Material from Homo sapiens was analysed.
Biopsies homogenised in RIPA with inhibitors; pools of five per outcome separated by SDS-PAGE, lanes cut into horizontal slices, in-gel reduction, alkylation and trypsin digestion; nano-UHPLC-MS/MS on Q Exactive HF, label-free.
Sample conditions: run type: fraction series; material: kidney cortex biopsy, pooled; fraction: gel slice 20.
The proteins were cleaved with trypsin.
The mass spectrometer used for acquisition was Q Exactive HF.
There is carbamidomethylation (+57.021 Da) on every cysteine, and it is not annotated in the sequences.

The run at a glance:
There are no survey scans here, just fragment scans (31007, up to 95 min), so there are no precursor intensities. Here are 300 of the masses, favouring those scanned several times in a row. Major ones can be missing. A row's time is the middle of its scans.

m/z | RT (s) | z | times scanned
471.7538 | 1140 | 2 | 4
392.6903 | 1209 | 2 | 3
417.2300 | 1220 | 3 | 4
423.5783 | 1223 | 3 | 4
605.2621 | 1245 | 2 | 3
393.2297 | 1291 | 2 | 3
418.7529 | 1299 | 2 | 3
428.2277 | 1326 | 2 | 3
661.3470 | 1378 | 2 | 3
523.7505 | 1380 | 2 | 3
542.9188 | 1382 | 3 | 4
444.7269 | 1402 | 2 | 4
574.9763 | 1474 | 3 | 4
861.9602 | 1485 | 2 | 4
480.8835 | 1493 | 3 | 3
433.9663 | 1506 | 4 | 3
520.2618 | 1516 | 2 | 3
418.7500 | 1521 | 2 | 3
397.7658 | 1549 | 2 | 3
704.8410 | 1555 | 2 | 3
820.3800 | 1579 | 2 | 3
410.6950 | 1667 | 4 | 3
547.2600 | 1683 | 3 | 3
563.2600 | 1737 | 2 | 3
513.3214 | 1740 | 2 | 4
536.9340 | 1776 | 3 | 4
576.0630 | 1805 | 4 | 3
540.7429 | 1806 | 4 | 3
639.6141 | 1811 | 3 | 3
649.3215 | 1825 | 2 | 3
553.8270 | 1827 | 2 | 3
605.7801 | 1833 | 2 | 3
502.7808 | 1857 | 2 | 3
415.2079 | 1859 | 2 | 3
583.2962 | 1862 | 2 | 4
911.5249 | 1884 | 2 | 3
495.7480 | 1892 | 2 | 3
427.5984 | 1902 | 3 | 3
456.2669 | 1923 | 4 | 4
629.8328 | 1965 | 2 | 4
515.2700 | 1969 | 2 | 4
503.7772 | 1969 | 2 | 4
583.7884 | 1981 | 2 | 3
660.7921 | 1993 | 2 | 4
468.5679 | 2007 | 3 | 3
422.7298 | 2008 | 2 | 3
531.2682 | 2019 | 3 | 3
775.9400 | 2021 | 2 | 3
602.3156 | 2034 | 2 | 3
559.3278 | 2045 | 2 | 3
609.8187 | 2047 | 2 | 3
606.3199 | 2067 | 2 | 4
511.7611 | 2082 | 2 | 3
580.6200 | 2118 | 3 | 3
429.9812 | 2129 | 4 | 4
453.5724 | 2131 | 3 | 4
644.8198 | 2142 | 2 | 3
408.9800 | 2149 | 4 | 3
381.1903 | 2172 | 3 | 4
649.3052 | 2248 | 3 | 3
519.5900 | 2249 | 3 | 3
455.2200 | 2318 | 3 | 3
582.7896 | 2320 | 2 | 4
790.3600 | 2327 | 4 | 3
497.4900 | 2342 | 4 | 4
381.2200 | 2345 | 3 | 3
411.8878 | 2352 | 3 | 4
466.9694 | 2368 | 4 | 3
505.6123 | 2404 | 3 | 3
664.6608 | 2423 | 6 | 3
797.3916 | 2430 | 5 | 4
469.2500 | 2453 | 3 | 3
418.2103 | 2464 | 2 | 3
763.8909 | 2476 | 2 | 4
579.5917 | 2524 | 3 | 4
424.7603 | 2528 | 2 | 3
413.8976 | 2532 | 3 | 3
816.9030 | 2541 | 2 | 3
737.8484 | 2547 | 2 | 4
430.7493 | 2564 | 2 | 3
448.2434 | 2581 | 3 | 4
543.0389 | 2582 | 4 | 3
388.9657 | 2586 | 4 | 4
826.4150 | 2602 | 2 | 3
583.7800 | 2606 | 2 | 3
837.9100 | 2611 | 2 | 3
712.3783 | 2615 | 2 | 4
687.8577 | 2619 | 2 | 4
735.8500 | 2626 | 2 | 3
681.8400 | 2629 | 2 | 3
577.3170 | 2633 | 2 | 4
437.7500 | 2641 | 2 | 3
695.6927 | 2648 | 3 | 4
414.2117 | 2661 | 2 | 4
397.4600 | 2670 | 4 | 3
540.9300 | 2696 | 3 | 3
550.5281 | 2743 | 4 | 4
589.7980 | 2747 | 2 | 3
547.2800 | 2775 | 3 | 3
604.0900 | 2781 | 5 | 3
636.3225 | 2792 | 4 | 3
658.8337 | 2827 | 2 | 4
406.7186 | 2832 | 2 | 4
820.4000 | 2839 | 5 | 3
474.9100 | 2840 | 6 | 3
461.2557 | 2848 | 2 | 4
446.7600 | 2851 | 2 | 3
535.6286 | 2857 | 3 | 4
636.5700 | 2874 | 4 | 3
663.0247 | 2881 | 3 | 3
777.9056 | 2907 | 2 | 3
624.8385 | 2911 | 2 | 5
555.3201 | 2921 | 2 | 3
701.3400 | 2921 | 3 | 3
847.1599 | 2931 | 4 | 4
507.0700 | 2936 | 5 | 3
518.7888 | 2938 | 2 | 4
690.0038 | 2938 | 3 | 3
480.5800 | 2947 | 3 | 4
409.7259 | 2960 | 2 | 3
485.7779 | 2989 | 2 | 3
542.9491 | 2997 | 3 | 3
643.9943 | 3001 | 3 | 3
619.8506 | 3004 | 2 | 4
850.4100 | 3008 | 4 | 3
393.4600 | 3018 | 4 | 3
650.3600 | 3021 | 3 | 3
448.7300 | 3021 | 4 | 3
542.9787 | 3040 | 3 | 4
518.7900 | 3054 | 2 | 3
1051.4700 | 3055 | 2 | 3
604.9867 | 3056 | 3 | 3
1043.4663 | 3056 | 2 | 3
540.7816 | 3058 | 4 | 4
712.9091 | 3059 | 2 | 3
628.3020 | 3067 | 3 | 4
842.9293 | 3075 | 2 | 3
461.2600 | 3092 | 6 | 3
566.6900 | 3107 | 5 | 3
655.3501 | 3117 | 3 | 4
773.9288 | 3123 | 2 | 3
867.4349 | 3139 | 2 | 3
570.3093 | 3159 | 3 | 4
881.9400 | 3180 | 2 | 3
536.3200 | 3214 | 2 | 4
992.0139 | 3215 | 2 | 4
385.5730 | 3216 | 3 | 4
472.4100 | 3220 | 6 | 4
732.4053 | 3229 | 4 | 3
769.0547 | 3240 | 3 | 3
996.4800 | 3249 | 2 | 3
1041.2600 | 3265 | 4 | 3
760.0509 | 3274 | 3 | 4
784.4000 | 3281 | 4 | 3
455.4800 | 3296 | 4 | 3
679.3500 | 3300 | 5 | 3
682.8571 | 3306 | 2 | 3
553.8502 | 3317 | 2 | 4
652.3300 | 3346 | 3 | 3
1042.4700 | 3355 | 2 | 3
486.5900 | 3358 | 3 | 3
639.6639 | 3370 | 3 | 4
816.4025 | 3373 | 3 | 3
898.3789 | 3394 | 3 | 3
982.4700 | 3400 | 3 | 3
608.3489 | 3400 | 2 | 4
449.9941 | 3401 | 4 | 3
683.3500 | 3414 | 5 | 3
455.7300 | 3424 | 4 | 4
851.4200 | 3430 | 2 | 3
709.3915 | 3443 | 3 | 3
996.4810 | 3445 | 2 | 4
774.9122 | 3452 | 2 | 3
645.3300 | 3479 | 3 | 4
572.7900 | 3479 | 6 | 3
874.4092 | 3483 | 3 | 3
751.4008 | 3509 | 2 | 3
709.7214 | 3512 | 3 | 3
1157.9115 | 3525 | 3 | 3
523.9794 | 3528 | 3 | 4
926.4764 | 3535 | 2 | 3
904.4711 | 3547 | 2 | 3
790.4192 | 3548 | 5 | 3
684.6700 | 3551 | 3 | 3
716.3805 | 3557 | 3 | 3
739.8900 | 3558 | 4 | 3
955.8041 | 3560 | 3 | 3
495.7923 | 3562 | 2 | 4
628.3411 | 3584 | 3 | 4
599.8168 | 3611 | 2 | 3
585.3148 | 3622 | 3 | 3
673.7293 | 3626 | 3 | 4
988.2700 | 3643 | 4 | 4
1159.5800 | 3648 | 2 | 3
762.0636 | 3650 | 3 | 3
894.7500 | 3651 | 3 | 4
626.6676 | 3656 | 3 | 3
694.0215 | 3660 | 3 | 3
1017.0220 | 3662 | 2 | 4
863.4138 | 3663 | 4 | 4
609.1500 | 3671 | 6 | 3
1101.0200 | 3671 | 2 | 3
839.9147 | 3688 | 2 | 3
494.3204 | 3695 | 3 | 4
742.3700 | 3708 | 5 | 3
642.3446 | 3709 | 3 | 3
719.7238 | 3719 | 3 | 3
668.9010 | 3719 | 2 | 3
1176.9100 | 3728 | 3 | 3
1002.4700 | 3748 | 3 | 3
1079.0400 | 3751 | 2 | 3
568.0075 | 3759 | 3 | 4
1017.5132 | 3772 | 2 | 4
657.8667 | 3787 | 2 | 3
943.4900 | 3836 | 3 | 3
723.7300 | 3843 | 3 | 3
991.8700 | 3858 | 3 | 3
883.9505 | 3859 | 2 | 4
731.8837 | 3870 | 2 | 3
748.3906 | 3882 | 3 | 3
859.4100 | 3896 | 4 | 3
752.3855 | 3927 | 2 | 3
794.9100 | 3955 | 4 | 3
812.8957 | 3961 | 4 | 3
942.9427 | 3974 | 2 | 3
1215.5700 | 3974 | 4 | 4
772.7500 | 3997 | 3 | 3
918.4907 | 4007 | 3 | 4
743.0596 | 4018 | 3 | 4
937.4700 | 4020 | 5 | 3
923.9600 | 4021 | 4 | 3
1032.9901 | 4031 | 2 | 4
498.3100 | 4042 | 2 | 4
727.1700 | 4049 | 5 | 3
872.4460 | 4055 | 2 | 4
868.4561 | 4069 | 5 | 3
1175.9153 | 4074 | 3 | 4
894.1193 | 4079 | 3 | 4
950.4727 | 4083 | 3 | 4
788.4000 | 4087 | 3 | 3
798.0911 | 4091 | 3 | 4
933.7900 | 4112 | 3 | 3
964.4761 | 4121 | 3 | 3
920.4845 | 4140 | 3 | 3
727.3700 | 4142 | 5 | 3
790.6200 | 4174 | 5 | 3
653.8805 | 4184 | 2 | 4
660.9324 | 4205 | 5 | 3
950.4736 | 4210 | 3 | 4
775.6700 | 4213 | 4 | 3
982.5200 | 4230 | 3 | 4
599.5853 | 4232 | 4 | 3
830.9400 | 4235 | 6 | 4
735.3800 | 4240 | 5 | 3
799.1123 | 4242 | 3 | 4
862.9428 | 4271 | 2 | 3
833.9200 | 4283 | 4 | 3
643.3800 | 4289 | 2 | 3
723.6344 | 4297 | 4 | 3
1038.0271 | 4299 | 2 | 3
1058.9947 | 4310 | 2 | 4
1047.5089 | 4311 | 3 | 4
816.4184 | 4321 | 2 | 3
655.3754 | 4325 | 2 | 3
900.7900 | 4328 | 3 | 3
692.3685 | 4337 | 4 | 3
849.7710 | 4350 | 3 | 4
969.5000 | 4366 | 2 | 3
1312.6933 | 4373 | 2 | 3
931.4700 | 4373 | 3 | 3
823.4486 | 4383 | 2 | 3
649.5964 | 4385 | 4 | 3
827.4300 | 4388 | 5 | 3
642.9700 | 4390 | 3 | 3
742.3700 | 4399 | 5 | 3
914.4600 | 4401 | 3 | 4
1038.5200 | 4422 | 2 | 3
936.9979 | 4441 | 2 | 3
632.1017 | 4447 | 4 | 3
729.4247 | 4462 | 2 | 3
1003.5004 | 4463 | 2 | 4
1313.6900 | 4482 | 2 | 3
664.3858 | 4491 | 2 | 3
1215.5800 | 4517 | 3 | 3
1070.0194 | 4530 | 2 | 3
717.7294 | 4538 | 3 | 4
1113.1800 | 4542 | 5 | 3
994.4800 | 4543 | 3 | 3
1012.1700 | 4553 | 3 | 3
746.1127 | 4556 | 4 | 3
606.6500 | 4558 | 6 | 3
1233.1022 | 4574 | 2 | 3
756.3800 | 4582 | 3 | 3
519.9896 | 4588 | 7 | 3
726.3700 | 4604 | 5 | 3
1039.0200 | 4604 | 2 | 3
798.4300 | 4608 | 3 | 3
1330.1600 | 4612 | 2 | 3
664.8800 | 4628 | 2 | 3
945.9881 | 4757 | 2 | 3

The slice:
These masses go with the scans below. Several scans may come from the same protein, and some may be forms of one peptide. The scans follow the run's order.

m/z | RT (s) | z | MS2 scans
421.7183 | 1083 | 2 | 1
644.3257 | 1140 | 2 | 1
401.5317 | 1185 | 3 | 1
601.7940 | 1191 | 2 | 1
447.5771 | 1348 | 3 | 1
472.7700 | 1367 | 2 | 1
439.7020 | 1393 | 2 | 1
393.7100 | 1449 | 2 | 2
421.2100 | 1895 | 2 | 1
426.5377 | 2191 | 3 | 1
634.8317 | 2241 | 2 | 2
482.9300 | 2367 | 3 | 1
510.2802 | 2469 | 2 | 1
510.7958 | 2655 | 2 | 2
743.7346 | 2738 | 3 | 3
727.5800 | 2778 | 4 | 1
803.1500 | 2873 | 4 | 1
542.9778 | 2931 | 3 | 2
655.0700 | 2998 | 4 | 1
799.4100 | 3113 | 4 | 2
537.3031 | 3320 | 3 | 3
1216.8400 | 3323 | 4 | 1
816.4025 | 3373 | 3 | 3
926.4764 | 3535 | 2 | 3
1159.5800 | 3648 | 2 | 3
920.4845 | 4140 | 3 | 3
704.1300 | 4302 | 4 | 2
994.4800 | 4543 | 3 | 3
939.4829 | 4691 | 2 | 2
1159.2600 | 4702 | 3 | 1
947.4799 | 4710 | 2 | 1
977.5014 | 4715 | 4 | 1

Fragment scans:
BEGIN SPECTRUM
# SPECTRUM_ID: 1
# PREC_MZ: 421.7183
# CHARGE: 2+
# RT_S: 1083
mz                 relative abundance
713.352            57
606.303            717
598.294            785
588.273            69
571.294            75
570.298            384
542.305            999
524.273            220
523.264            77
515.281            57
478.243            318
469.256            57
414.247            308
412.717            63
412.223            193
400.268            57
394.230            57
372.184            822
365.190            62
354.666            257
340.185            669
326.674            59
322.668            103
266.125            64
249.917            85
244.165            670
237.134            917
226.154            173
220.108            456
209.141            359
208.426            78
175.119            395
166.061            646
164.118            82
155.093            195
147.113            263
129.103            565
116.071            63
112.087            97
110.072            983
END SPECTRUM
Interpretation: VHQGM(+15.99)VR - 65%; else something unlisted - 35%
From: Isoaspartyl peptidase/L-asparaginase (ASRGL1, Q7L266), if the peptide is right
Marked peaks:
m/z 175.119: y1 +R
m/z 478.243: y4 +GM(+15.99)V
m/z 606.303: y5 +Q
m/z 372.184: y6(2+) +H
m/z 237.134: b2 +VH
m/z 365.190: b3 +Q
m/z 414.247: y4-64
m/z 542.305: y5-64
m/z 340.185: y6-64(2+)
m/z 209.141: a2
m/z 412.717: prec-18(2+)
m/z 110.072: imm. H
m/z 112.087: imm. R-17

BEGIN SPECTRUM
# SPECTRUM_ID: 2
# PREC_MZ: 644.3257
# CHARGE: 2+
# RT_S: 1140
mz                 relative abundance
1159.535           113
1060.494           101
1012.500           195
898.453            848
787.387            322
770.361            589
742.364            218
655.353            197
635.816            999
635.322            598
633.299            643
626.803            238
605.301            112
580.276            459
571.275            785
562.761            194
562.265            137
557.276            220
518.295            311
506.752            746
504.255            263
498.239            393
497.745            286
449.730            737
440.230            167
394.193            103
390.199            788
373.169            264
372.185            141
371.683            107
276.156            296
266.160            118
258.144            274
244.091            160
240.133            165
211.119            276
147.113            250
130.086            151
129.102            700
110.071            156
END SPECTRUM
Interpretation: ARFEEHKNEK - 99%
From: NADH dehydrogenase [ubiquinone] 1 beta subcomplex subunit 9 (NDUFB9, Q9Y6M9)
Marked peaks:
m/z 147.113: y1 +K
m/z 276.156: y2 +E
m/z 390.199: y3 +N
m/z 518.295: y4 +K
m/z 655.353: y5 +H
m/z 504.255: b4
m/z 633.299: b5 +E
m/z 770.361: b6 +H
m/z 898.453: b7 +K
m/z 449.730: b7(2+)
m/z 1012.500: b8 +N
m/z 506.752: b8(2+)
m/z 571.275: b9(2+) +E
m/z 129.102: y1-18
m/z 130.086: y1-17
m/z 258.144: y2-18
m/z 372.185: y3-18
m/z 373.169: y3-17
m/z 211.119: b2-17
m/z 497.745: b8-18(2+)
m/z 498.239: b8-17(2+)
m/z 562.265: b9-18(2+)
m/z 562.761: b9-17(2+)
m/z 605.301: a5
m/z 742.364: a6
m/z 635.322: prec-18(2+)
m/z 635.816: prec-17(2+)
m/z 244.091: int NE
m/z 266.160: int HK
m/z 110.071: imm. H

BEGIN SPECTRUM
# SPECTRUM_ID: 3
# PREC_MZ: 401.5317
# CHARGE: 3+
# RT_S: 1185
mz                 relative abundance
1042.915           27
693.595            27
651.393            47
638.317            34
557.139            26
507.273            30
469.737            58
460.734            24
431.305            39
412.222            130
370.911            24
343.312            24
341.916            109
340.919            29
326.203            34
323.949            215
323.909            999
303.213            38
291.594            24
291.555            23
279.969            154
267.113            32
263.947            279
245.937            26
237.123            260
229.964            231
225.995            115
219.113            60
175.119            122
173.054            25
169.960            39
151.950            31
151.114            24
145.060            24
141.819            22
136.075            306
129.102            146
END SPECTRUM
Interpretation: TYDGDGYKKR - 99%
From: Diphosphoinositol polyphosphate phosphohydrolase 1 (NUDT3, O95989)
Marked peaks:
m/z 175.119: y1 +R
m/z 303.213: y2 +K
m/z 431.305: y3 +K
m/z 651.393: y5 +GY
m/z 326.203: y5(2+)
m/z 412.222: y7(2+) +GD
m/z 469.737: y8(2+) +D
m/z 460.734: y8-18(2+)
m/z 237.123: a2
m/z 136.075: imm. Y

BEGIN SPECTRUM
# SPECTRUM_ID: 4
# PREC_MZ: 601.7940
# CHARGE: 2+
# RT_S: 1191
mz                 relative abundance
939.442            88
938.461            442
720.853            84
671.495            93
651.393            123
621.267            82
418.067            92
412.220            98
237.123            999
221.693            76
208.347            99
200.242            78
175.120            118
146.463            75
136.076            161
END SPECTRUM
Same neutral mass as scan 3, at another charge and at about the same time. Shared peaks include scan 3's y1, y5 and y7(2+).
Interpretation: TYDGDGYKKR - 90%
From: Diphosphoinositol polyphosphate phosphohydrolase 1 (NUDT3, O95989)
Marked peaks:
m/z 175.120: y1 +R
m/z 651.393: y5
m/z 412.220: y7(2+) +GD
m/z 938.461: y8 +D
m/z 237.123: a2
m/z 136.076: imm. Y

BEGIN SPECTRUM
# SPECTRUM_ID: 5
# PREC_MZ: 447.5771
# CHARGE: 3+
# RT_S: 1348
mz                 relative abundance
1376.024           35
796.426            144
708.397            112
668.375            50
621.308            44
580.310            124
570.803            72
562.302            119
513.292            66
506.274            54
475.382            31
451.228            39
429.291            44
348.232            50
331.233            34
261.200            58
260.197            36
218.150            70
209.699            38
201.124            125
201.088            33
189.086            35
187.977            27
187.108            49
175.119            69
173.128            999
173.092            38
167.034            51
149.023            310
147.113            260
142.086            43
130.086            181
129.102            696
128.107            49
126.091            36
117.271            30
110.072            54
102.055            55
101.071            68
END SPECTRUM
Interpretation: TVDTKQAHELAK - 99%
From: GTPase NRas (NRAS, P01111)
Marked peaks:
m/z 147.113: y1 +K
m/z 218.150: y2 +A
m/z 331.233: y3 +L
m/z 668.375: y6 +AHE
m/z 796.426: y7 +Q
m/z 513.292: y9(2+) +TK
m/z 570.803: y10(2+) +D
m/z 201.124: b2 +TV
m/z 129.102: y1-18
m/z 130.086: y1-17
m/z 580.310: y5-17
m/z 173.128: a2
m/z 451.228: int AHEL
m/z 101.071: imm. Q
m/z 102.055: imm. E
m/z 110.072: imm. H

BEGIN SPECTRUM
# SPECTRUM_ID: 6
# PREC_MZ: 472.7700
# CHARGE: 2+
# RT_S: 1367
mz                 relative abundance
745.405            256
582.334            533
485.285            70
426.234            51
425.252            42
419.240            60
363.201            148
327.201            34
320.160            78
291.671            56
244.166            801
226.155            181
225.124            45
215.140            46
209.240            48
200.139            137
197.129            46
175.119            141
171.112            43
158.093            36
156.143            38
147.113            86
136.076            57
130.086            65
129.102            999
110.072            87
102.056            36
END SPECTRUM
Interpretation: AKYPPVNR - 98%
From: Protein archease (ZBTB8OS, Q8IWT0)
Marked peaks:
m/z 175.119: y1 +R
m/z 485.285: y4 +PVN
m/z 582.334: y5 +P
m/z 291.671: y5(2+)
m/z 745.405: y6 +Y
m/z 200.139: b2 +AK
m/z 363.201: b3 +Y
m/z 158.093: y1-17
m/z 136.076: imm. Y

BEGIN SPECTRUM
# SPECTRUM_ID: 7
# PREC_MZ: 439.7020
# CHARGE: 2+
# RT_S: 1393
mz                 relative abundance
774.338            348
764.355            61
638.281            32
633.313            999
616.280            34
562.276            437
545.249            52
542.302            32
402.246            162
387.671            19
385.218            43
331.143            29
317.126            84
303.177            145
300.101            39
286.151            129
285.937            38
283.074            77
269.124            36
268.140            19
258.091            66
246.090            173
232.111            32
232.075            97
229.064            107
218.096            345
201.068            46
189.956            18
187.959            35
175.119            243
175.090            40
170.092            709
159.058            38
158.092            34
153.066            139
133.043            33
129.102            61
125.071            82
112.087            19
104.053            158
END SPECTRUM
Interpretation: NMACVQR - 99%
From: Transgelin-2 (TAGLN2, P37802)
Marked peaks:
m/z 175.119: y1 +R
m/z 303.177: y2 +Q
m/z 402.246: y3 +V
m/z 562.276: y4 +C
m/z 633.313: y5 +A
m/z 764.355: y6 +M
m/z 246.090: b2 +NM
m/z 317.126: b3 +A
m/z 158.092: y1-17
m/z 286.151: y2-17
m/z 385.218: y3-17
m/z 545.249: y4-17
m/z 616.280: y5-17
m/z 229.064: b2-17
m/z 300.101: b3-17
m/z 218.096: a2
m/z 232.075: int AC
m/z 331.143: int ACV
m/z 104.053: imm. M
m/z 112.087: imm. R-17
m/z 133.043: imm. C(cam)

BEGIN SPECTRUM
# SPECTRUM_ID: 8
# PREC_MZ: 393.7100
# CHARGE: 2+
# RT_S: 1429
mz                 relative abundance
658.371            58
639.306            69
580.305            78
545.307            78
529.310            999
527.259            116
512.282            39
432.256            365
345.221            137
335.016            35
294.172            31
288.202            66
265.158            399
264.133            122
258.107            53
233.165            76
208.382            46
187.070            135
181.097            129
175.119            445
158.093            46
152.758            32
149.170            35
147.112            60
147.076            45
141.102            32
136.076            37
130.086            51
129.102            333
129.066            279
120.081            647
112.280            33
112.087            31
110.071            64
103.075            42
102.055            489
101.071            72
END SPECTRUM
Interpretation: AGEPSGLR - 99%
From: Coatomer subunit zeta-2 (COPZ2, Q9P299)
Marked peaks:
m/z 175.119: y1 +R
m/z 288.202: y2 +L
m/z 345.221: y3 +G
m/z 432.256: y4 +S
m/z 529.310: y5 +P
m/z 265.158: y5(2+)
m/z 129.066: b2 +AG
m/z 258.107: b3 +E
m/z 158.093: y1-17
m/z 512.282: y5-17
m/z 101.071: a2
m/z 187.070: int GE
m/z 102.055: imm. E
m/z 112.087: imm. R-17

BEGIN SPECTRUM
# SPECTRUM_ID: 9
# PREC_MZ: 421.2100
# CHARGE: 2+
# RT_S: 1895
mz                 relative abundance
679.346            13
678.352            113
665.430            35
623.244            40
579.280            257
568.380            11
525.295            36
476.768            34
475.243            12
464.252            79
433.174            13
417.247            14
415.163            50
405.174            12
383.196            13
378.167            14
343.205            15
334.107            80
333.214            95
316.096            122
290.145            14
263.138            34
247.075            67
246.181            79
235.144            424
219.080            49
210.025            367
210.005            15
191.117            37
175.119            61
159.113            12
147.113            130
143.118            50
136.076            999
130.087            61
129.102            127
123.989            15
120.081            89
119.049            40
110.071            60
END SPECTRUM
Interpretation: YVDMSVK - 99%
From: ATP synthase peripheral stalk subunit OSCP, mitochondrial (ATP5PO, P48047)
Marked peaks:
m/z 147.113: y1 +K
m/z 246.181: y2 +V
m/z 333.214: y3 +S
m/z 464.252: y4 +M
m/z 579.280: y5 +D
m/z 290.145: y5(2+)
m/z 678.352: y6 +V
m/z 263.138: b2 +YV
m/z 378.167: b3 +D
m/z 129.102: y1-18
m/z 130.087: y1-17
m/z 235.144: a2
m/z 219.080: int MS
m/z 247.075: int DM
m/z 316.096: int DMS-18
m/z 334.107: int DMS
m/z 433.174: int VDMS
m/z 136.076: imm. Y

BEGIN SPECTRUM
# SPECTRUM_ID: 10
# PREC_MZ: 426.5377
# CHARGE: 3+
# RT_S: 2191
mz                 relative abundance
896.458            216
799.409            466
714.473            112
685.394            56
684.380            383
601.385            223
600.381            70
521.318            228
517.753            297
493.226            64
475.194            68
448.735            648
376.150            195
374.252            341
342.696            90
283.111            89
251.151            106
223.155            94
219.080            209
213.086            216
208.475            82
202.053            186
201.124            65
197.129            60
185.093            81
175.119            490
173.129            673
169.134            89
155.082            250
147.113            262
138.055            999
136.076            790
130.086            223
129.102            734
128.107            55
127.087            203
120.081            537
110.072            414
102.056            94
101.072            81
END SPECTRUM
Interpretation: AM(+15.99)YPDYFAKR - 99%
From: NADH dehydrogenase [ubiquinone] 1 beta subcomplex subunit 9 (NDUFB9, Q9Y6M9)
Marked peaks:
m/z 175.119: y1 +R
m/z 374.252: y3 +AK
m/z 521.318: y4 +F
m/z 684.380: y5 +Y
m/z 342.696: y5(2+)
m/z 799.409: y6 +D
m/z 896.458: y7 +P
m/z 448.735: y7(2+)
m/z 219.080: b2 +AM(+15.99)
m/z 155.082: b2-64
m/z 185.093: int PD-28
m/z 213.086: int PD
m/z 376.150: int YPD
m/z 120.081: imm. F
m/z 136.076: imm. Y

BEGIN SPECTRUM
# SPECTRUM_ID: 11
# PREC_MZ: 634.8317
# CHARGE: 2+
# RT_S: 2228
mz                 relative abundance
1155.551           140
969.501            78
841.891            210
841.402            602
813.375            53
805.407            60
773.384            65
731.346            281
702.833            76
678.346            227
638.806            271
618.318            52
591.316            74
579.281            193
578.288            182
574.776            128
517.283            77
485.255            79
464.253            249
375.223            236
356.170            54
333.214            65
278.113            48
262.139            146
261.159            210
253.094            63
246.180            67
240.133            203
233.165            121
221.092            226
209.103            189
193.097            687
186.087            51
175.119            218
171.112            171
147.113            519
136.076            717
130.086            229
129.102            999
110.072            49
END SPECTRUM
Relative to scan 9, this peptide measures about 427.24 Da heavier. Recurring here: that scan's y1, y2, y3, y4, y5 and y6. Moved by the same mass: scan 9's b3 to 805.407 (b7 here).
Interpretation: IGEKYVDMSVK - 99%
From: ATP synthase peripheral stalk subunit OSCP, mitochondrial (ATP5PO, P48047)
Marked peaks:
m/z 147.113: y1 +K
m/z 246.180: y2 +V
m/z 333.214: y3 +S
m/z 464.253: y4 +M
m/z 579.281: y5 +D
m/z 678.346: y6 +V
m/z 841.402: y7 +Y
m/z 969.501: y8 +K
m/z 485.255: y8(2+)
m/z 578.288: y10(2+) +GE
m/z 171.112: b2 +IG
m/z 591.316: b5 +EKY
m/z 805.407: b7 +VD
m/z 129.102: y1-18
m/z 130.086: y1-17
m/z 136.076: imm. Y

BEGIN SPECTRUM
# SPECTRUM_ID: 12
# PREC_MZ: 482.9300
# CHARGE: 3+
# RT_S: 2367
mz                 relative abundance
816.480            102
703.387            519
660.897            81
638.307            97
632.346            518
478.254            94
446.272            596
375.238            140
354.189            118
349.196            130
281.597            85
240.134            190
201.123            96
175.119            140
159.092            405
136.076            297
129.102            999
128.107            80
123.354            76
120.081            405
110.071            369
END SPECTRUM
Interpretation: EKDEKIAWALSR as its M+1 isotope - 99%
From: Lactoylglutathione lyase (GLO1, Q04760)
Marked peaks:
m/z 175.119: y1 +R
m/z 375.238: y3 +LS
m/z 446.272: y4 +A
m/z 632.346: y5 +W
m/z 703.387: y6 +A
m/z 816.480: y7 +I
m/z 240.134: b2-18
m/z 201.123: int LS
m/z 159.092: imm. W

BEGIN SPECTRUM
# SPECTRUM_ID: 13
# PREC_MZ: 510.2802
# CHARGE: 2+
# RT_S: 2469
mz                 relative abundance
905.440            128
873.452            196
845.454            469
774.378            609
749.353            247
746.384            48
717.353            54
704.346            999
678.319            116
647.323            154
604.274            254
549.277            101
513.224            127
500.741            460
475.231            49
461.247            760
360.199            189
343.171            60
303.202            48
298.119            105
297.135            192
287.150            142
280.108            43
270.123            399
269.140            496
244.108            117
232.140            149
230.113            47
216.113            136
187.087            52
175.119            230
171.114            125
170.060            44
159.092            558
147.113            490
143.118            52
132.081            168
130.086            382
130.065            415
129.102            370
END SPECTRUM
Interpretation: (+42.01)-RFEELGVK - 55%; else something unlisted - 45%
From: Lactoylglutathione lyase (GLO1, Q04760), if the peptide is right
Marked peaks:
m/z 147.113: y1 +K
m/z 303.202: y3 +GV
m/z 475.231: b3 +(+42.01)-RFE
m/z 604.274: b4 +E
m/z 717.353: b5 +L
m/z 774.378: b6 +G
m/z 873.452: b7 +V
m/z 129.102: y1-18
m/z 130.086: y1-17
m/z 746.384: a6
m/z 845.454: a7

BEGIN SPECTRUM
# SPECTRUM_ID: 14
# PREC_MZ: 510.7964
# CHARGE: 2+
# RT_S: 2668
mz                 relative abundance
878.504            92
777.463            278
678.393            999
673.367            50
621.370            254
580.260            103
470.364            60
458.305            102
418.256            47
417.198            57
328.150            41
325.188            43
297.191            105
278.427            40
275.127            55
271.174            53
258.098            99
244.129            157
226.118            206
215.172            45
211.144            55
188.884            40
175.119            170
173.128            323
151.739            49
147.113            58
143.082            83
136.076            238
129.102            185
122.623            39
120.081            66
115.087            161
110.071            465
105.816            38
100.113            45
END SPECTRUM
Interpretation: AATVGYGILR - 99%
From: Isoaspartyl peptidase/L-asparaginase (ASRGL1, Q7L266)
Marked peaks:
m/z 175.119: y1 +R
m/z 458.305: y4 +GIL
m/z 621.370: y5 +Y
m/z 678.393: y6 +G
m/z 777.463: y7 +V
m/z 878.504: y8 +T
m/z 143.082: b2 +AA
m/z 244.129: b3 +T
m/z 271.174: y2-17
m/z 226.118: b3-18
m/z 325.188: b4-18
m/z 115.087: a2
m/z 136.076: imm. Y

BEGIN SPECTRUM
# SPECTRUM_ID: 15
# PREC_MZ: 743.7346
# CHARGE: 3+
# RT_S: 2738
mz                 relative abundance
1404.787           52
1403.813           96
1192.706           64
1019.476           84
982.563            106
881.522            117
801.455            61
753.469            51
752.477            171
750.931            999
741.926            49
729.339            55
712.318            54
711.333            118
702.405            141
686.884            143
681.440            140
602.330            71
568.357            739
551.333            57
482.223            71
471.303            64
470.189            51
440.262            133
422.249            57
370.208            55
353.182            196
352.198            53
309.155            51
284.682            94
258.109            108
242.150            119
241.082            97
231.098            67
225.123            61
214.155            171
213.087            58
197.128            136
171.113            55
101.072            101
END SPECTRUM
Interpretation: QLQEETPPGGPLTEALPPARK - 99%
From: NADH dehydrogenase [ubiquinone] 1 beta subcomplex subunit 9 (NDUFB9, Q9Y6M9)
Marked peaks:
m/z 471.303: y4
m/z 568.357: y5 +P
m/z 284.682: y5(2+)
m/z 681.440: y6 +L
m/z 752.477: y7 +A
m/z 881.522: y8 +E
m/z 982.563: y9 +T
m/z 1192.706: y11 +PL
m/z 1403.813: y14 +PGG
m/z 702.405: y14(2+)
m/z 750.931: y15(2+) +P
m/z 801.455: y16(2+) +T
m/z 242.150: b2 +QL
m/z 370.208: b3 +Q
m/z 729.339: b6 +EET
m/z 551.333: y5-17
m/z 741.926: y15-18(2+)
m/z 225.123: b2-17
m/z 352.198: b3-18
m/z 353.182: b3-17
m/z 482.223: b4-17
m/z 711.333: b6-18
m/z 712.318: b6-17
m/z 1019.476: b10-18
m/z 101.072: a1
m/z 214.155: a2
m/z 213.087: int ET-18
m/z 231.098: int ET
m/z 258.109: int QE
m/z 309.155: int PPGG
m/z 422.249: int PPAR

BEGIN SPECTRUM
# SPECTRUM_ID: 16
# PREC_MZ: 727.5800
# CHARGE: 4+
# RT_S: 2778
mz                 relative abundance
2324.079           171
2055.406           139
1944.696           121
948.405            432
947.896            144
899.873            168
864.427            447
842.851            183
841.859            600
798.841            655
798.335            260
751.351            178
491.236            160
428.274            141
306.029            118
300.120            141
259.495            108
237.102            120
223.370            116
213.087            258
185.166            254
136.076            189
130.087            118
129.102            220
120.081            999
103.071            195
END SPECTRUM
Interpretation: QHPQPYIFPDSPGGTSYERYDCYK as its M+2 isotope - 90%
From: NADH dehydrogenase [ubiquinone] 1 beta subcomplex subunit 9 (NDUFB9, Q9Y6M9)
Marked peaks:
m/z 798.335: y13(2+)
m/z 841.859: y14(2+) +S
m/z 947.896: y16(2+) +PD
m/z 491.236: b4
m/z 751.351: b6 +PY
m/z 864.427: b7 +I
m/z 129.102: y1-18
m/z 130.087: y1-17
m/z 213.087: int PD
m/z 300.120: int PDS
m/z 120.081: imm. F
m/z 136.076: imm. Y
m/z 798.841: y13(2+) 13C
m/z 948.405: y16(2+) 13C

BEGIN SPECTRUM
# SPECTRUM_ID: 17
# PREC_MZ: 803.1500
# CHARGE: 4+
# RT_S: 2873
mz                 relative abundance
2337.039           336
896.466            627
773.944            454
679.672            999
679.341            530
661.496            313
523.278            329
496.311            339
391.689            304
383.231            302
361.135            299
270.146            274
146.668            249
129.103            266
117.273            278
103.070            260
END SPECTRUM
Interpretation: TPALIVYGDQDPM(+15.99)GQTSFEHLKQLPNHR as its M+1 isotope - 50%; else TPALIVYGDQ(+0.98)DPM(+15.99)GQTSFEHLKQLPNHR - 5%; else something unlisted - 45%
From: Putative protein-lysine deacylase ABHD14B (ABHD14B, Q96IU4), if the peptide is right
Marked peaks, taking the likeliest candidate:
m/z 523.278: y4
m/z 896.466: y15(2+)
m/z 679.341: y17(3+) +PM(+15.99)
m/z 270.146: b3 +TPA
m/z 383.231: b4 +L
m/z 496.311: b5 +I
m/z 679.672: y17(3+) 13C

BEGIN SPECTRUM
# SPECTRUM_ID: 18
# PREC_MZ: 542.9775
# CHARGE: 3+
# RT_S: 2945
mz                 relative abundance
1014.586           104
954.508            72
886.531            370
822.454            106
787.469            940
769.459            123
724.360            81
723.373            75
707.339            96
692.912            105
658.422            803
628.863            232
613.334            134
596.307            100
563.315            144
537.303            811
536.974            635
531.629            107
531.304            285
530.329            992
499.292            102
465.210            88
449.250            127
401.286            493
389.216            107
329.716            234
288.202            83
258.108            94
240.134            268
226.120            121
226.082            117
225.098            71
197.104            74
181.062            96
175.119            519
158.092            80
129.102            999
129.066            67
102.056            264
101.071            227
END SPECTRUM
Interpretation: QNKLEQVEKELLR - 99%
From: ATP synthase peripheral stalk subunit OSCP, mitochondrial (ATP5PO, P48047)
Marked peaks:
m/z 175.119: y1 +R
m/z 288.202: y2 +L
m/z 401.286: y3 +L
m/z 530.329: y4 +E
m/z 658.422: y5 +K
m/z 329.716: y5(2+)
m/z 787.469: y6 +E
m/z 886.531: y7 +V
m/z 1014.586: y8 +Q
m/z 628.863: y10(2+) +LE
m/z 692.912: y11(2+) +K
m/z 613.334: b5
m/z 158.092: y1-17
m/z 769.459: y6-18
m/z 499.292: y8-17(2+)
m/z 563.315: y9-18(2+)
m/z 225.098: b2-18
m/z 226.082: b2-17
m/z 596.307: b5-17
m/z 723.373: b6-18
m/z 724.360: b6-17
m/z 101.071: a1
m/z 536.974: prec-18(3+)
m/z 537.303: prec-17(3+)
m/z 258.108: int EQ
m/z 102.056: imm. E

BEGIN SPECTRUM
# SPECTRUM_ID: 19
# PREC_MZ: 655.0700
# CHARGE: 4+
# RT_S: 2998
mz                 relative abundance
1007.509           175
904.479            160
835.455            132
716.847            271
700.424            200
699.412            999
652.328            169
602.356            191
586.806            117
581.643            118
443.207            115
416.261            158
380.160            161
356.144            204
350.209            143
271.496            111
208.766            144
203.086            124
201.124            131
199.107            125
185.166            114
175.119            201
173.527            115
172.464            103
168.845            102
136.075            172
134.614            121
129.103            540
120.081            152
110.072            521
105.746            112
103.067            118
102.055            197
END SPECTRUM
Interpretation: HPDRWIVPGGGMEPEEEPSVAAVR as its M+2 isotope - 90%
From: Diphosphoinositol polyphosphate phosphohydrolase 1 (NUDT3, O95989)
Marked peaks:
m/z 175.119: y1 +R
m/z 416.261: y4 +AAV
m/z 602.356: y6 +SV
m/z 699.412: y7 +P
m/z 350.209: y7(2+)
m/z 904.479: b7
m/z 586.806: b11(2+)
m/z 652.328: b12(2+) +M
m/z 716.847: b13(2+) +E
m/z 356.144: int EPE
m/z 102.055: imm. E
m/z 110.072: imm. H

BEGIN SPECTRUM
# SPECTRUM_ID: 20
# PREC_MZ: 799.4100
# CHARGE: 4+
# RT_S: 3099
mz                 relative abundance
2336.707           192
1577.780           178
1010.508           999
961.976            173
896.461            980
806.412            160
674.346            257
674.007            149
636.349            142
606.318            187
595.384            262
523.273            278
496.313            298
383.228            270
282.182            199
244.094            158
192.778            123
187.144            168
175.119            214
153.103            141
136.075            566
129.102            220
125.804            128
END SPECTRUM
Interpretation: TPALIVYGDQDPMGQTSFEHLKQLPNHR as its M+2 isotope - 90%
From: Putative protein-lysine deacylase ABHD14B (ABHD14B, Q96IU4)
Marked peaks:
m/z 175.119: y1 +R
m/z 523.273: y4 +PNH
m/z 636.349: y5 +L
m/z 896.461: y15(2+)
m/z 961.976: y16(2+) +M
m/z 1010.508: y17(2+) +P
m/z 674.007: y17(3+)
m/z 383.228: b4
m/z 496.313: b5 +I
m/z 595.384: b6 +V
m/z 244.094: int DQ
m/z 282.182: int PAL
m/z 136.075: imm. Y
m/z 674.346: y17(3+) 13C

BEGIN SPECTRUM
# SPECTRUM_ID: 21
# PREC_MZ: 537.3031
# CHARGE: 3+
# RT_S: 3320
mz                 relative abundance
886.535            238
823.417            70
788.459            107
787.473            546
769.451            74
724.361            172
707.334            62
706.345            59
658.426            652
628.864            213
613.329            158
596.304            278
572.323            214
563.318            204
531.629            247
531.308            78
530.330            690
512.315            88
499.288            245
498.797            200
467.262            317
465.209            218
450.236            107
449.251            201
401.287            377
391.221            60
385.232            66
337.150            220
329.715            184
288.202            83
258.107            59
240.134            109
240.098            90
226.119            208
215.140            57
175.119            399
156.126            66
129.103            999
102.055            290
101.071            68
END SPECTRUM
Relative to scan 18, the neutral mass is about 17.02 Da lighter. Shared peaks include that scan's y2, y3, y4, y5, y5(2+), y6, y7 and y10(2+). Moved by the same mass: that scan's b5 to 596.304.
Interpretation: (-17.03)-QNKLEQVEKELLR - 99%
From: ATP synthase peripheral stalk subunit OSCP, mitochondrial (ATP5PO, P48047)
Marked peaks:
m/z 175.119: y1 +R
m/z 288.202: y2 +L
m/z 401.287: y3 +L
m/z 530.330: y4 +E
m/z 658.426: y5 +K
m/z 329.715: y5(2+)
m/z 787.473: y6 +E
m/z 886.535: y7 +V
m/z 572.323: y9(2+) +EQ
m/z 628.864: y10(2+) +L
m/z 467.262: b4
m/z 596.304: b5 +E
m/z 724.361: b6 +Q
m/z 512.315: y4-18
m/z 769.451: y6-18
m/z 385.232: y6-18(2+)
m/z 498.797: y8-18(2+)
m/z 499.288: y8-17(2+)
m/z 563.318: y9-18(2+)
m/z 337.150: b3-17
m/z 449.251: b4-18
m/z 450.236: b4-17
m/z 706.345: b6-18
m/z 707.334: b6-17
m/z 531.629: prec-17(3+)
m/z 240.098: int EQ-18
m/z 258.107: int EQ
m/z 101.071: imm. Q
m/z 102.055: imm. E

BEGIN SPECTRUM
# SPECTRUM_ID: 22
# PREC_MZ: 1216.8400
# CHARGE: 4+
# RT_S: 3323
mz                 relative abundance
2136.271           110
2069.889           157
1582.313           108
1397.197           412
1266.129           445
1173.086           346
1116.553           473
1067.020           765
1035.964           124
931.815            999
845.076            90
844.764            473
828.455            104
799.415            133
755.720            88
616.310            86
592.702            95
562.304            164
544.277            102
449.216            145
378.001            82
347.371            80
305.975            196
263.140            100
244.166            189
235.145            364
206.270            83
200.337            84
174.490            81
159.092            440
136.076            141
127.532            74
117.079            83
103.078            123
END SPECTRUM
Interpretation: no peptide assigned

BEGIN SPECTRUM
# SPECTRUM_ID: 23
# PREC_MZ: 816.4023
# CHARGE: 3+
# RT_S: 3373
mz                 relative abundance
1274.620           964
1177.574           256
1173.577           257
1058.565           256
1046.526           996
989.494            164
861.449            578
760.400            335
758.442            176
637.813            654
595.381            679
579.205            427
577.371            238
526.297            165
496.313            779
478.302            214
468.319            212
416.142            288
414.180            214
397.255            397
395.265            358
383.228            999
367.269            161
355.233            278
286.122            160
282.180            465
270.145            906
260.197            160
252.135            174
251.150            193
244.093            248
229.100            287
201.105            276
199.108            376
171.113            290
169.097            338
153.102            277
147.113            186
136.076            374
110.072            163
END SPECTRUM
Interpretation: TPALIVYGDQDPMGQTSFEHLK - 99%
From: Putative protein-lysine deacylase ABHD14B (ABHD14B, Q96IU4)
Marked peaks:
m/z 147.113: y1 +K
m/z 260.197: y2 +L
m/z 397.255: y3 +H
m/z 526.297: y4 +E
m/z 760.400: y6 +SF
m/z 861.449: y7 +T
m/z 989.494: y8 +Q
m/z 1046.526: y9 +G
m/z 1177.574: y10 +M
m/z 1274.620: y11 +P
m/z 637.813: y11(2+)
m/z 199.108: b2 +TP
m/z 270.145: b3 +A
m/z 383.228: b4 +L
m/z 496.313: b5 +I
m/z 595.381: b6 +V
m/z 758.442: b7 +Y
m/z 1173.577: b11
m/z 252.135: b3-18
m/z 478.302: b5-18
m/z 577.371: b6-18
m/z 171.113: a2
m/z 355.233: a4
m/z 468.319: a5
m/z 169.097: int PA
m/z 201.105: int PM-28
m/z 229.100: int PM
m/z 244.093: int DQ
m/z 251.150: int HL
m/z 282.180: int PAL
m/z 286.122: int PMG
m/z 395.265: int PALI
m/z 414.180: int FEH
m/z 416.142: int GDQD
m/z 110.072: imm. H
m/z 136.076: imm. Y

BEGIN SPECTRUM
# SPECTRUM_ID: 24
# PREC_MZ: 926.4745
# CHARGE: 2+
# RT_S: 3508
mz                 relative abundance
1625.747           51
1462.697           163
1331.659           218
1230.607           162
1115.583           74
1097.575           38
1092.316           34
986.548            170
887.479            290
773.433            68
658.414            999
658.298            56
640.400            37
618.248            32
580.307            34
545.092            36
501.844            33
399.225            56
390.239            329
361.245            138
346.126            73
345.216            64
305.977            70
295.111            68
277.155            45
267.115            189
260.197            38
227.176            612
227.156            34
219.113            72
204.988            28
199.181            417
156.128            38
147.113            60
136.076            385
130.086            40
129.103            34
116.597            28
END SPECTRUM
Interpretation: ILYMTDEVNDPSLTIK - 99%
From: Cytochrome c oxidase subunit 2 (MT-CO2, P00403)
Marked peaks:
m/z 147.113: y1 +K
m/z 260.197: y2 +I
m/z 361.245: y3 +T
m/z 658.414: y6 +PSL
m/z 773.433: y7 +D
m/z 887.479: y8 +N
m/z 986.548: y9 +V
m/z 1115.583: y10 +E
m/z 1230.607: y11 +D
m/z 1331.659: y12 +T
m/z 1462.697: y13 +M
m/z 1625.747: y14 +Y
m/z 227.176: b2 +IL
m/z 390.239: b3 +Y
m/z 129.103: y1-18
m/z 130.086: y1-17
m/z 640.400: y6-18
m/z 1097.575: y10-18
m/z 199.181: a2
m/z 267.115: int YM-28
m/z 277.155: int LY
m/z 295.111: int YM
m/z 346.126: int TDE
m/z 399.225: int PSLT
m/z 136.076: imm. Y

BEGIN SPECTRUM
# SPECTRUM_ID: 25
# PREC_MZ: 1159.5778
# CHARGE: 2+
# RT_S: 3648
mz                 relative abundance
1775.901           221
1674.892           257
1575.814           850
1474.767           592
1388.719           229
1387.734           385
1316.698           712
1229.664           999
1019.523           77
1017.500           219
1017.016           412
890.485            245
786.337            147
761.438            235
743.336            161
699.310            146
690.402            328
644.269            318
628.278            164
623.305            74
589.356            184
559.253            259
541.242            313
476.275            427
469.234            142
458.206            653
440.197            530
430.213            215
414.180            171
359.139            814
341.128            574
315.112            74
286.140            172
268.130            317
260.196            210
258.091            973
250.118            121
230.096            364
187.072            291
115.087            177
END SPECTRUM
Interpretation: GEVPCTVTSASPLEEATLSELK - 99%
From: ATP synthase peripheral stalk subunit OSCP, mitochondrial (ATP5PO, P48047)
Marked peaks:
m/z 260.196: y2 +LK
m/z 476.275: y4 +SE
m/z 589.356: y5 +L
m/z 690.402: y6 +T
m/z 761.438: y7 +A
m/z 890.485: y8 +E
m/z 1019.523: y9 +E
m/z 1229.664: y11 +PL
m/z 1316.698: y12 +S
m/z 1387.734: y13 +A
m/z 1474.767: y14 +S
m/z 1575.814: y15 +T
m/z 1674.892: y16 +V
m/z 1775.901: y17 +T
m/z 1017.016: y19(2+) +PC
m/z 187.072: b2 +GE
m/z 286.140: b3 +V
m/z 644.269: b6 +PCT
m/z 743.336: b7 +V
m/z 268.130: b3-18
m/z 230.096: int PC-28
m/z 258.091: int PC
m/z 341.128: int PCT-18
m/z 359.139: int PCT
m/z 458.206: int VPCT
m/z 559.253: int PCTVT

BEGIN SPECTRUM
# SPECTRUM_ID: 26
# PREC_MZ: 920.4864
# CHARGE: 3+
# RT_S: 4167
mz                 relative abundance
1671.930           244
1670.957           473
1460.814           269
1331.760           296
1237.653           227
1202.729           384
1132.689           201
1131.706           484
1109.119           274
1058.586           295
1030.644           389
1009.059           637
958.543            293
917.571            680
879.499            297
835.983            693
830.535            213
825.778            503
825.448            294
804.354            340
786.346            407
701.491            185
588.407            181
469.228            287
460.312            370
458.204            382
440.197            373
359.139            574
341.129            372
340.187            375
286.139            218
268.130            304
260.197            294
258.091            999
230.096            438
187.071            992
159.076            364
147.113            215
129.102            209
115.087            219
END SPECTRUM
Against scan 25, the neutral mass is about 441.30 Da heavier. The peaks in common include scan 25's b2, b3 and y2. Moved by the same mass: that scan's y4 to 917.571 (y8 here), y5 to 1030.644 (y9 here), y6 to 1131.706 (y10 here), y7 to 1202.729 (y11 here), y8 to 1331.760 (y12 here).
Interpretation: GEVPCTVTSASPLEEATLSELKTVLK - 99%
From: ATP synthase peripheral stalk subunit OSCP, mitochondrial (ATP5PO, P48047)
Marked peaks:
m/z 147.113: y1 +K
m/z 260.197: y2 +L
m/z 460.312: y4 +TV
m/z 588.407: y5 +K
m/z 701.491: y6 +L
m/z 830.535: y7 +E
m/z 917.571: y8 +S
m/z 1030.644: y9 +L
m/z 1131.706: y10 +T
m/z 1202.729: y11 +A
m/z 1331.760: y12 +E
m/z 1460.814: y13 +E
m/z 1670.957: y15 +PL
m/z 835.983: y15(2+)
m/z 879.499: y16(2+) +S
m/z 958.543: y18(2+) +SA
m/z 1009.059: y19(2+) +T
m/z 1058.586: y20(2+) +V
m/z 1109.119: y21(2+) +T
m/z 1237.653: y23(2+) +PC
m/z 187.071: b2 +GE
m/z 286.139: b3 +V
m/z 129.102: y1-18
m/z 268.130: b3-18
m/z 159.076: a2
m/z 230.096: int PC-28
m/z 258.091: int PC
m/z 340.187: int PLE
m/z 341.129: int PCT-18
m/z 359.139: int PCT
m/z 458.204: int VPCT
m/z 469.228: int PLEE

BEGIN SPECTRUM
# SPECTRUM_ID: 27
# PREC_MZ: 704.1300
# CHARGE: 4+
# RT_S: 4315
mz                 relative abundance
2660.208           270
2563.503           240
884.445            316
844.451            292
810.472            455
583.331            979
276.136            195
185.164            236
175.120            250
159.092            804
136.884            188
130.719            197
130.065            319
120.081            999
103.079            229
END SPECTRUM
Interpretation: FSVLLLHGIRFSSETWQNLGTLHR as its M+2 isotope - 40%; else FSVLLLHGIRFSSETWQ(+0.98)NLGTLHR as its M+1 isotope - 15%; else FSVLLLHGIRFSSETWQN(+0.98)LGTLHR as its M+1 isotope - 5%; else something unlisted - 40%
From: Putative protein-lysine deacylase ABHD14B (ABHD14B, Q96IU4), if the peptide is right
Marked peaks, taking the likeliest candidate:
m/z 175.120: y1 +R
m/z 583.331: y5
m/z 810.472: b7
m/z 844.451: b15(2+)
m/z 120.081: imm. F
m/z 159.092: imm. W

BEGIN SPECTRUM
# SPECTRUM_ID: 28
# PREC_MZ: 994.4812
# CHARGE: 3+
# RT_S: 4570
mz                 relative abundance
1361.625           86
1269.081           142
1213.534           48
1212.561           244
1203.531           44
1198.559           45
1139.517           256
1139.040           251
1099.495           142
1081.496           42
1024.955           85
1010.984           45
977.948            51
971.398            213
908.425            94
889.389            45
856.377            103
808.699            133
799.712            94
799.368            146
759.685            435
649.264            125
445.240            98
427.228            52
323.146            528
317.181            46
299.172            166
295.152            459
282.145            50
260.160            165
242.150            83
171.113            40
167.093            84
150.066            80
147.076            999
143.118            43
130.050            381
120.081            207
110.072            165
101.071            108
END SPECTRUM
Interpretation: GAGHPCYLDKPEEWHTGLLDFLQGLQ - 99%
From: Putative protein-lysine deacylase ABHD14B (ABHD14B, Q96IU4)
Marked peaks:
m/z 147.076: y1 +Q
m/z 260.160: y2 +L
m/z 317.181: y3 +G
m/z 445.240: y4 +Q
m/z 323.146: b4
m/z 856.377: b8
m/z 971.398: b9 +D
m/z 1099.495: b10 +K
m/z 889.389: b15(2+)
m/z 1024.955: b18(2+) +TGL
m/z 1081.496: b19(2+) +L
m/z 1212.561: b21(2+) +DF
m/z 1269.081: b22(2+) +L
m/z 1361.625: b24(2+) +QG
m/z 130.050: y1-17
m/z 242.150: y2-18
m/z 299.172: y3-18
m/z 427.228: y4-18
m/z 101.071: a2
m/z 295.152: a4
m/z 143.118: int GL-28
m/z 171.113: int GL
m/z 649.264: int PCYLD
m/z 110.072: imm. H
m/z 120.081: imm. F

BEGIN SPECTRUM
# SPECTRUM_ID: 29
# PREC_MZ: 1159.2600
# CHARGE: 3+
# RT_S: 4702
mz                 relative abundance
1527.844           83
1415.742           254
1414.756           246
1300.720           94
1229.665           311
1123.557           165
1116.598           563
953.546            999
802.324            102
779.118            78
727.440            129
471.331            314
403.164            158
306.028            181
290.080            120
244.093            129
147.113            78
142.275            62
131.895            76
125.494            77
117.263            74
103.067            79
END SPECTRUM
Interpretation: ENFQNWLKDGTVLCELINALYPEGQAPVKK as its M+1 isotope - 45%; else ENFQN(+0.98)WLKDGTVLCELINALYPEGQAPVKK - 30%; else ENFQ(+0.98)NWLKDGTVLCELINALYPEGQAPVKK - 10%; else EN(+0.98)FQNWLKDGTVLCELINALYPEGQAPVKK - 5%; else something unlisted - 10%
From: Transgelin-2 (TAGLN2, P37802)
Marked peaks, taking the likeliest candidate:
m/z 147.113: y1 +K
m/z 471.331: y4 +PVK
m/z 727.440: y7 +GQA
m/z 953.546: y9 +PE
m/z 1116.598: y10 +Y
m/z 1229.665: y11 +L
m/z 1300.720: y12 +A
m/z 1414.756: y13 +N
m/z 1527.844: y14 +I
m/z 244.093: b2 +EN
m/z 1123.557: b19(2+)
m/z 802.324: b6-17
m/z 290.080: int CE
m/z 403.164: int LCE

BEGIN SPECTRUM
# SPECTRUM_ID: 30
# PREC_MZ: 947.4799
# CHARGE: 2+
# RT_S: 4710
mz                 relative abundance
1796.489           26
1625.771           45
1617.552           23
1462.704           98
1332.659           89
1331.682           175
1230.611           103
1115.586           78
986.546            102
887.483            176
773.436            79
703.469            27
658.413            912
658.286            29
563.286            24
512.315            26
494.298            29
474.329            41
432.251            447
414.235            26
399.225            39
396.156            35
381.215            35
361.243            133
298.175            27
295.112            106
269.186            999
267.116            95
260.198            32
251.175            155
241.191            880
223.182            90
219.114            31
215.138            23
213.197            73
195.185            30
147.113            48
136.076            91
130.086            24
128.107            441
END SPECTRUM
Relative to scan 24, this peptide measures about 42.01 Da heavier. Recurring here: scan 24's y7, y8, y9, y10, y11, y12, y13 and y14. Moved by the same mass: scan 24's b2 to 269.186, b3 to 432.251.
Interpretation: (+42.01)-ILYMTDEVNDPSLTIK - 85%; else something unlisted - 15%
From: Cytochrome c oxidase subunit 2 (MT-CO2, P00403)
Marked peaks:
m/z 147.113: y1 +K
m/z 260.198: y2 +I
m/z 361.243: y3 +T
m/z 474.329: y4 +L
m/z 658.413: y6 +PS
m/z 773.436: y7 +D
m/z 887.483: y8 +N
m/z 986.546: y9 +V
m/z 1115.586: y10 +E
m/z 1230.611: y11 +D
m/z 1331.682: y12 +T
m/z 1462.704: y13 +M
m/z 1625.771: y14 +Y
m/z 269.186: b2 +(+42.01)-IL
m/z 432.251: b3 +Y
m/z 563.286: b4 +M
m/z 130.086: y1-17
m/z 251.175: b2-18
m/z 414.235: b3-18
m/z 128.107: a1
m/z 241.191: a2
m/z 215.138: int LT
m/z 267.116: int YM-28
m/z 295.112: int YM
m/z 298.175: int PSL
m/z 396.156: int YMT
m/z 399.225: int PSLT
m/z 136.076: imm. Y

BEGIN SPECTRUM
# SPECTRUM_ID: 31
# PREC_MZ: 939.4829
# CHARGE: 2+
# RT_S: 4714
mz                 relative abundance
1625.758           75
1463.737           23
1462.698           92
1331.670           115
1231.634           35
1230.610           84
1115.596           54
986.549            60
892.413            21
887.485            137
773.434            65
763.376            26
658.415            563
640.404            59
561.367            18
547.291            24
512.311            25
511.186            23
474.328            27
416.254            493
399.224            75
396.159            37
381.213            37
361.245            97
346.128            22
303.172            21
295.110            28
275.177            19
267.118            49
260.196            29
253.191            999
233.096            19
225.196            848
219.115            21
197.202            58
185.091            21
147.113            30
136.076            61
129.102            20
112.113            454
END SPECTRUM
Compared with scan 24, the neutral mass is about 26.02 Da heavier. The peaks in common include scan 24's y7, y8, y9, y10, y11, y12, y13 and y14. Shifted by that mass: that scan's b2 to 253.191, b3 to 416.254.
Interpretation: (+26.02)-ILYMTDEVNDPSLTIK - 90%
From: Cytochrome c oxidase subunit 2 (MT-CO2, P00403)
Marked peaks:
m/z 147.113: y1 +K
m/z 260.196: y2 +I
m/z 361.245: y3 +T
m/z 474.328: y4 +L
m/z 561.367: y5 +S
m/z 658.415: y6 +P
m/z 773.434: y7 +D
m/z 887.485: y8 +N
m/z 986.549: y9 +V
m/z 1115.596: y10 +E
m/z 1230.610: y11 +D
m/z 1331.670: y12 +T
m/z 1462.698: y13 +M
m/z 1625.758: y14 +Y
m/z 253.191: b2 +(+26.02)-IL
m/z 416.254: b3 +Y
m/z 547.291: b4 +M
m/z 763.376: b6 +TD
m/z 892.413: b7 +E
m/z 129.102: y1-18
m/z 640.404: y6-18
m/z 112.113: a1
m/z 225.196: a2
m/z 185.091: int PS
m/z 233.096: int MT
m/z 267.118: int YM-28
m/z 295.110: int YM
m/z 396.159: int YMT
m/z 399.224: int PSLT
m/z 511.186: int YMTD
m/z 512.311: int PSLTI
m/z 136.076: imm. Y

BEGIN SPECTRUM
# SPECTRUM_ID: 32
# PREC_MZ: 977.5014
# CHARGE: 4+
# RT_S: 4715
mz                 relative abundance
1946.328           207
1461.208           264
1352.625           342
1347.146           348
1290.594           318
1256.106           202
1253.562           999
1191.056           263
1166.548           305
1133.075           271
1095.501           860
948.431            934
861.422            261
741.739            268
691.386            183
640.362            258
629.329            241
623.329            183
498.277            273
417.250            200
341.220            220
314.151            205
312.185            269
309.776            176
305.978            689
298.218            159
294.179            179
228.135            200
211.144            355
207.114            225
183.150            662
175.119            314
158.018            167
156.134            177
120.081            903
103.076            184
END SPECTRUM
Interpretation: FSPLTTNLINLLAEN(+0.98)GRLSNTQGVVSAFSTMMSVHR - 75%; else something unlisted - 25%
From: ATP synthase peripheral stalk subunit OSCP, mitochondrial (ATP5PO, P48047), if the peptide is right
Marked peaks:
m/z 175.119: y1 +R
m/z 498.277: y4 +SVH
m/z 629.329: y5 +M
m/z 861.422: y7 +TM
m/z 948.431: y8 +S
m/z 1095.501: y9 +F
m/z 1166.548: y10 +A
m/z 1253.562: y11 +S
m/z 1352.625: y12 +V
m/z 1133.075: y21(2+)
m/z 1290.594: y24(2+) +AEN(+0.98)
m/z 1347.146: y25(2+) +L
m/z 314.151: b3-18
m/z 207.114: a2
m/z 183.150: int PL-28
m/z 211.144: int PL
m/z 228.135: int NL
m/z 341.220: int NLI
m/z 640.362: int PLTTNL
m/z 120.081: imm. F

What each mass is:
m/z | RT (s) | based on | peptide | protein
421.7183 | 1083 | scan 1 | VHQGM(+15.99)VR (uncertain) | ASRGL1, if the peptide is right
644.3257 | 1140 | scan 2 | ARFEEHKNEK | NDUFB9
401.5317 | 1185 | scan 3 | TYDGDGYKKR | NUDT3
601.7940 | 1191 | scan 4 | TYDGDGYKKR | NUDT3
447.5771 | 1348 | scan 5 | TVDTKQAHELAK | NRAS
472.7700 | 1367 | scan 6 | AKYPPVNR | ZBTB8OS
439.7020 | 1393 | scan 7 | NMACVQR | TAGLN2
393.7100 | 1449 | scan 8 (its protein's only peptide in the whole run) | AGEPSGLR | COPZ2 (rests on one peptide)
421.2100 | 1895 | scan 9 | YVDMSVK | ATP5PO
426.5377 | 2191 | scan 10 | AM(+15.99)YPDYFAKR | NDUFB9
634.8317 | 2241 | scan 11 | IGEKYVDMSVK | ATP5PO
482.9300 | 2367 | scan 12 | EKDEKIAWALSR as its M+1 isotope | GLO1
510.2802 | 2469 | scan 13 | (+42.01)-RFEELGVK (uncertain) | GLO1, if the peptide is right
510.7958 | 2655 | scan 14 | AATVGYGILR | ASRGL1
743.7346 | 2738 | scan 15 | QLQEETPPGGPLTEALPPARK | NDUFB9
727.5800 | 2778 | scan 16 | QHPQPYIFPDSPGGTSYERYDCYK as its M+2 isotope | NDUFB9
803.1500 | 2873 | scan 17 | TPALIVYGDQDPM(+15.99)GQTSFEHLKQLPNHR as its M+1 isotope (uncertain) | ABHD14B, if the peptide is right
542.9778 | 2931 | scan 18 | QNKLEQVEKELLR | ATP5PO
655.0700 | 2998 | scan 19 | HPDRWIVPGGGMEPEEEPSVAAVR as its M+2 isotope | NUDT3
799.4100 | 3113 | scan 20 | TPALIVYGDQDPMGQTSFEHLKQLPNHR as its M+2 isotope | ABHD14B
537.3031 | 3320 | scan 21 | (-17.03)-QNKLEQVEKELLR | ATP5PO
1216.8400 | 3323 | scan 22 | unknown | -
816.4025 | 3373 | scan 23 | TPALIVYGDQDPMGQTSFEHLK | ABHD14B
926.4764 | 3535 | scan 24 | ILYMTDEVNDPSLTIK | MT-CO2
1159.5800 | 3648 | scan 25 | GEVPCTVTSASPLEEATLSELK | ATP5PO
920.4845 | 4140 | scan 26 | GEVPCTVTSASPLEEATLSELKTVLK | ATP5PO
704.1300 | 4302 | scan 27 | FSVLLLHGIRFSSETWQNLGTLHR as its M+2 isotope (only a guess) | ABHD14B, if the peptide is right
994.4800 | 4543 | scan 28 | GAGHPCYLDKPEEWHTGLLDFLQGLQ | ABHD14B
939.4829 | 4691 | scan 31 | (+26.02)-ILYMTDEVNDPSLTIK | MT-CO2
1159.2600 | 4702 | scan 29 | ENFQNWLKDGTVLCELINALYPEGQAPVKK as its M+1 isotope (uncertain) | TAGLN2
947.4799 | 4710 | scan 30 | (+42.01)-ILYMTDEVNDPSLTIK | MT-CO2
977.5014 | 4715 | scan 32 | FSPLTTNLINLLAEN(+0.98)GRLSNTQGVVSAFSTMMSVHR (uncertain) | ATP5PO, if the peptide is right

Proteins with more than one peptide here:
- Scans 2, 10, 15 and 16: 4 peptides of NADH dehydrogenase [ubiquinone] 1 beta subcomplex subunit 9 (NDUFB9, Q9Y6M9). These scans cover residues 46-55, 75-98, 113-122 and 139-159 of its 179 residues.
- Scans 3, 4 and 19: 2 peptides of Diphosphoinositol polyphosphate phosphohydrolase 1 (NUDT3, O95989). These scans cover residues 11-20 and 42-65 of its 172 residues.
- Scans 7 and 29: 2 peptides of Transgelin-2 (TAGLN2, P37802). These scans cover residues 50-79 and 121-127 of its 199 residues.
- Scans 9, 11, 18, 21, 25 and 26: 5 peptides of ATP synthase peripheral stalk subunit OSCP, mitochondrial (ATP5PO, P48047). These scans cover residues 52-64, 137-162 and 189-199 of its 213 residues. Scan 32 may belong here too.
- Scans 20, 23 and 28: 3 peptides of Putative protein-lysine deacylase ABHD14B (ABHD14B, Q96IU4). These scans cover residues 152-179 and 185-210 of its 210 residues. Scans 17 and 27 may belong here too.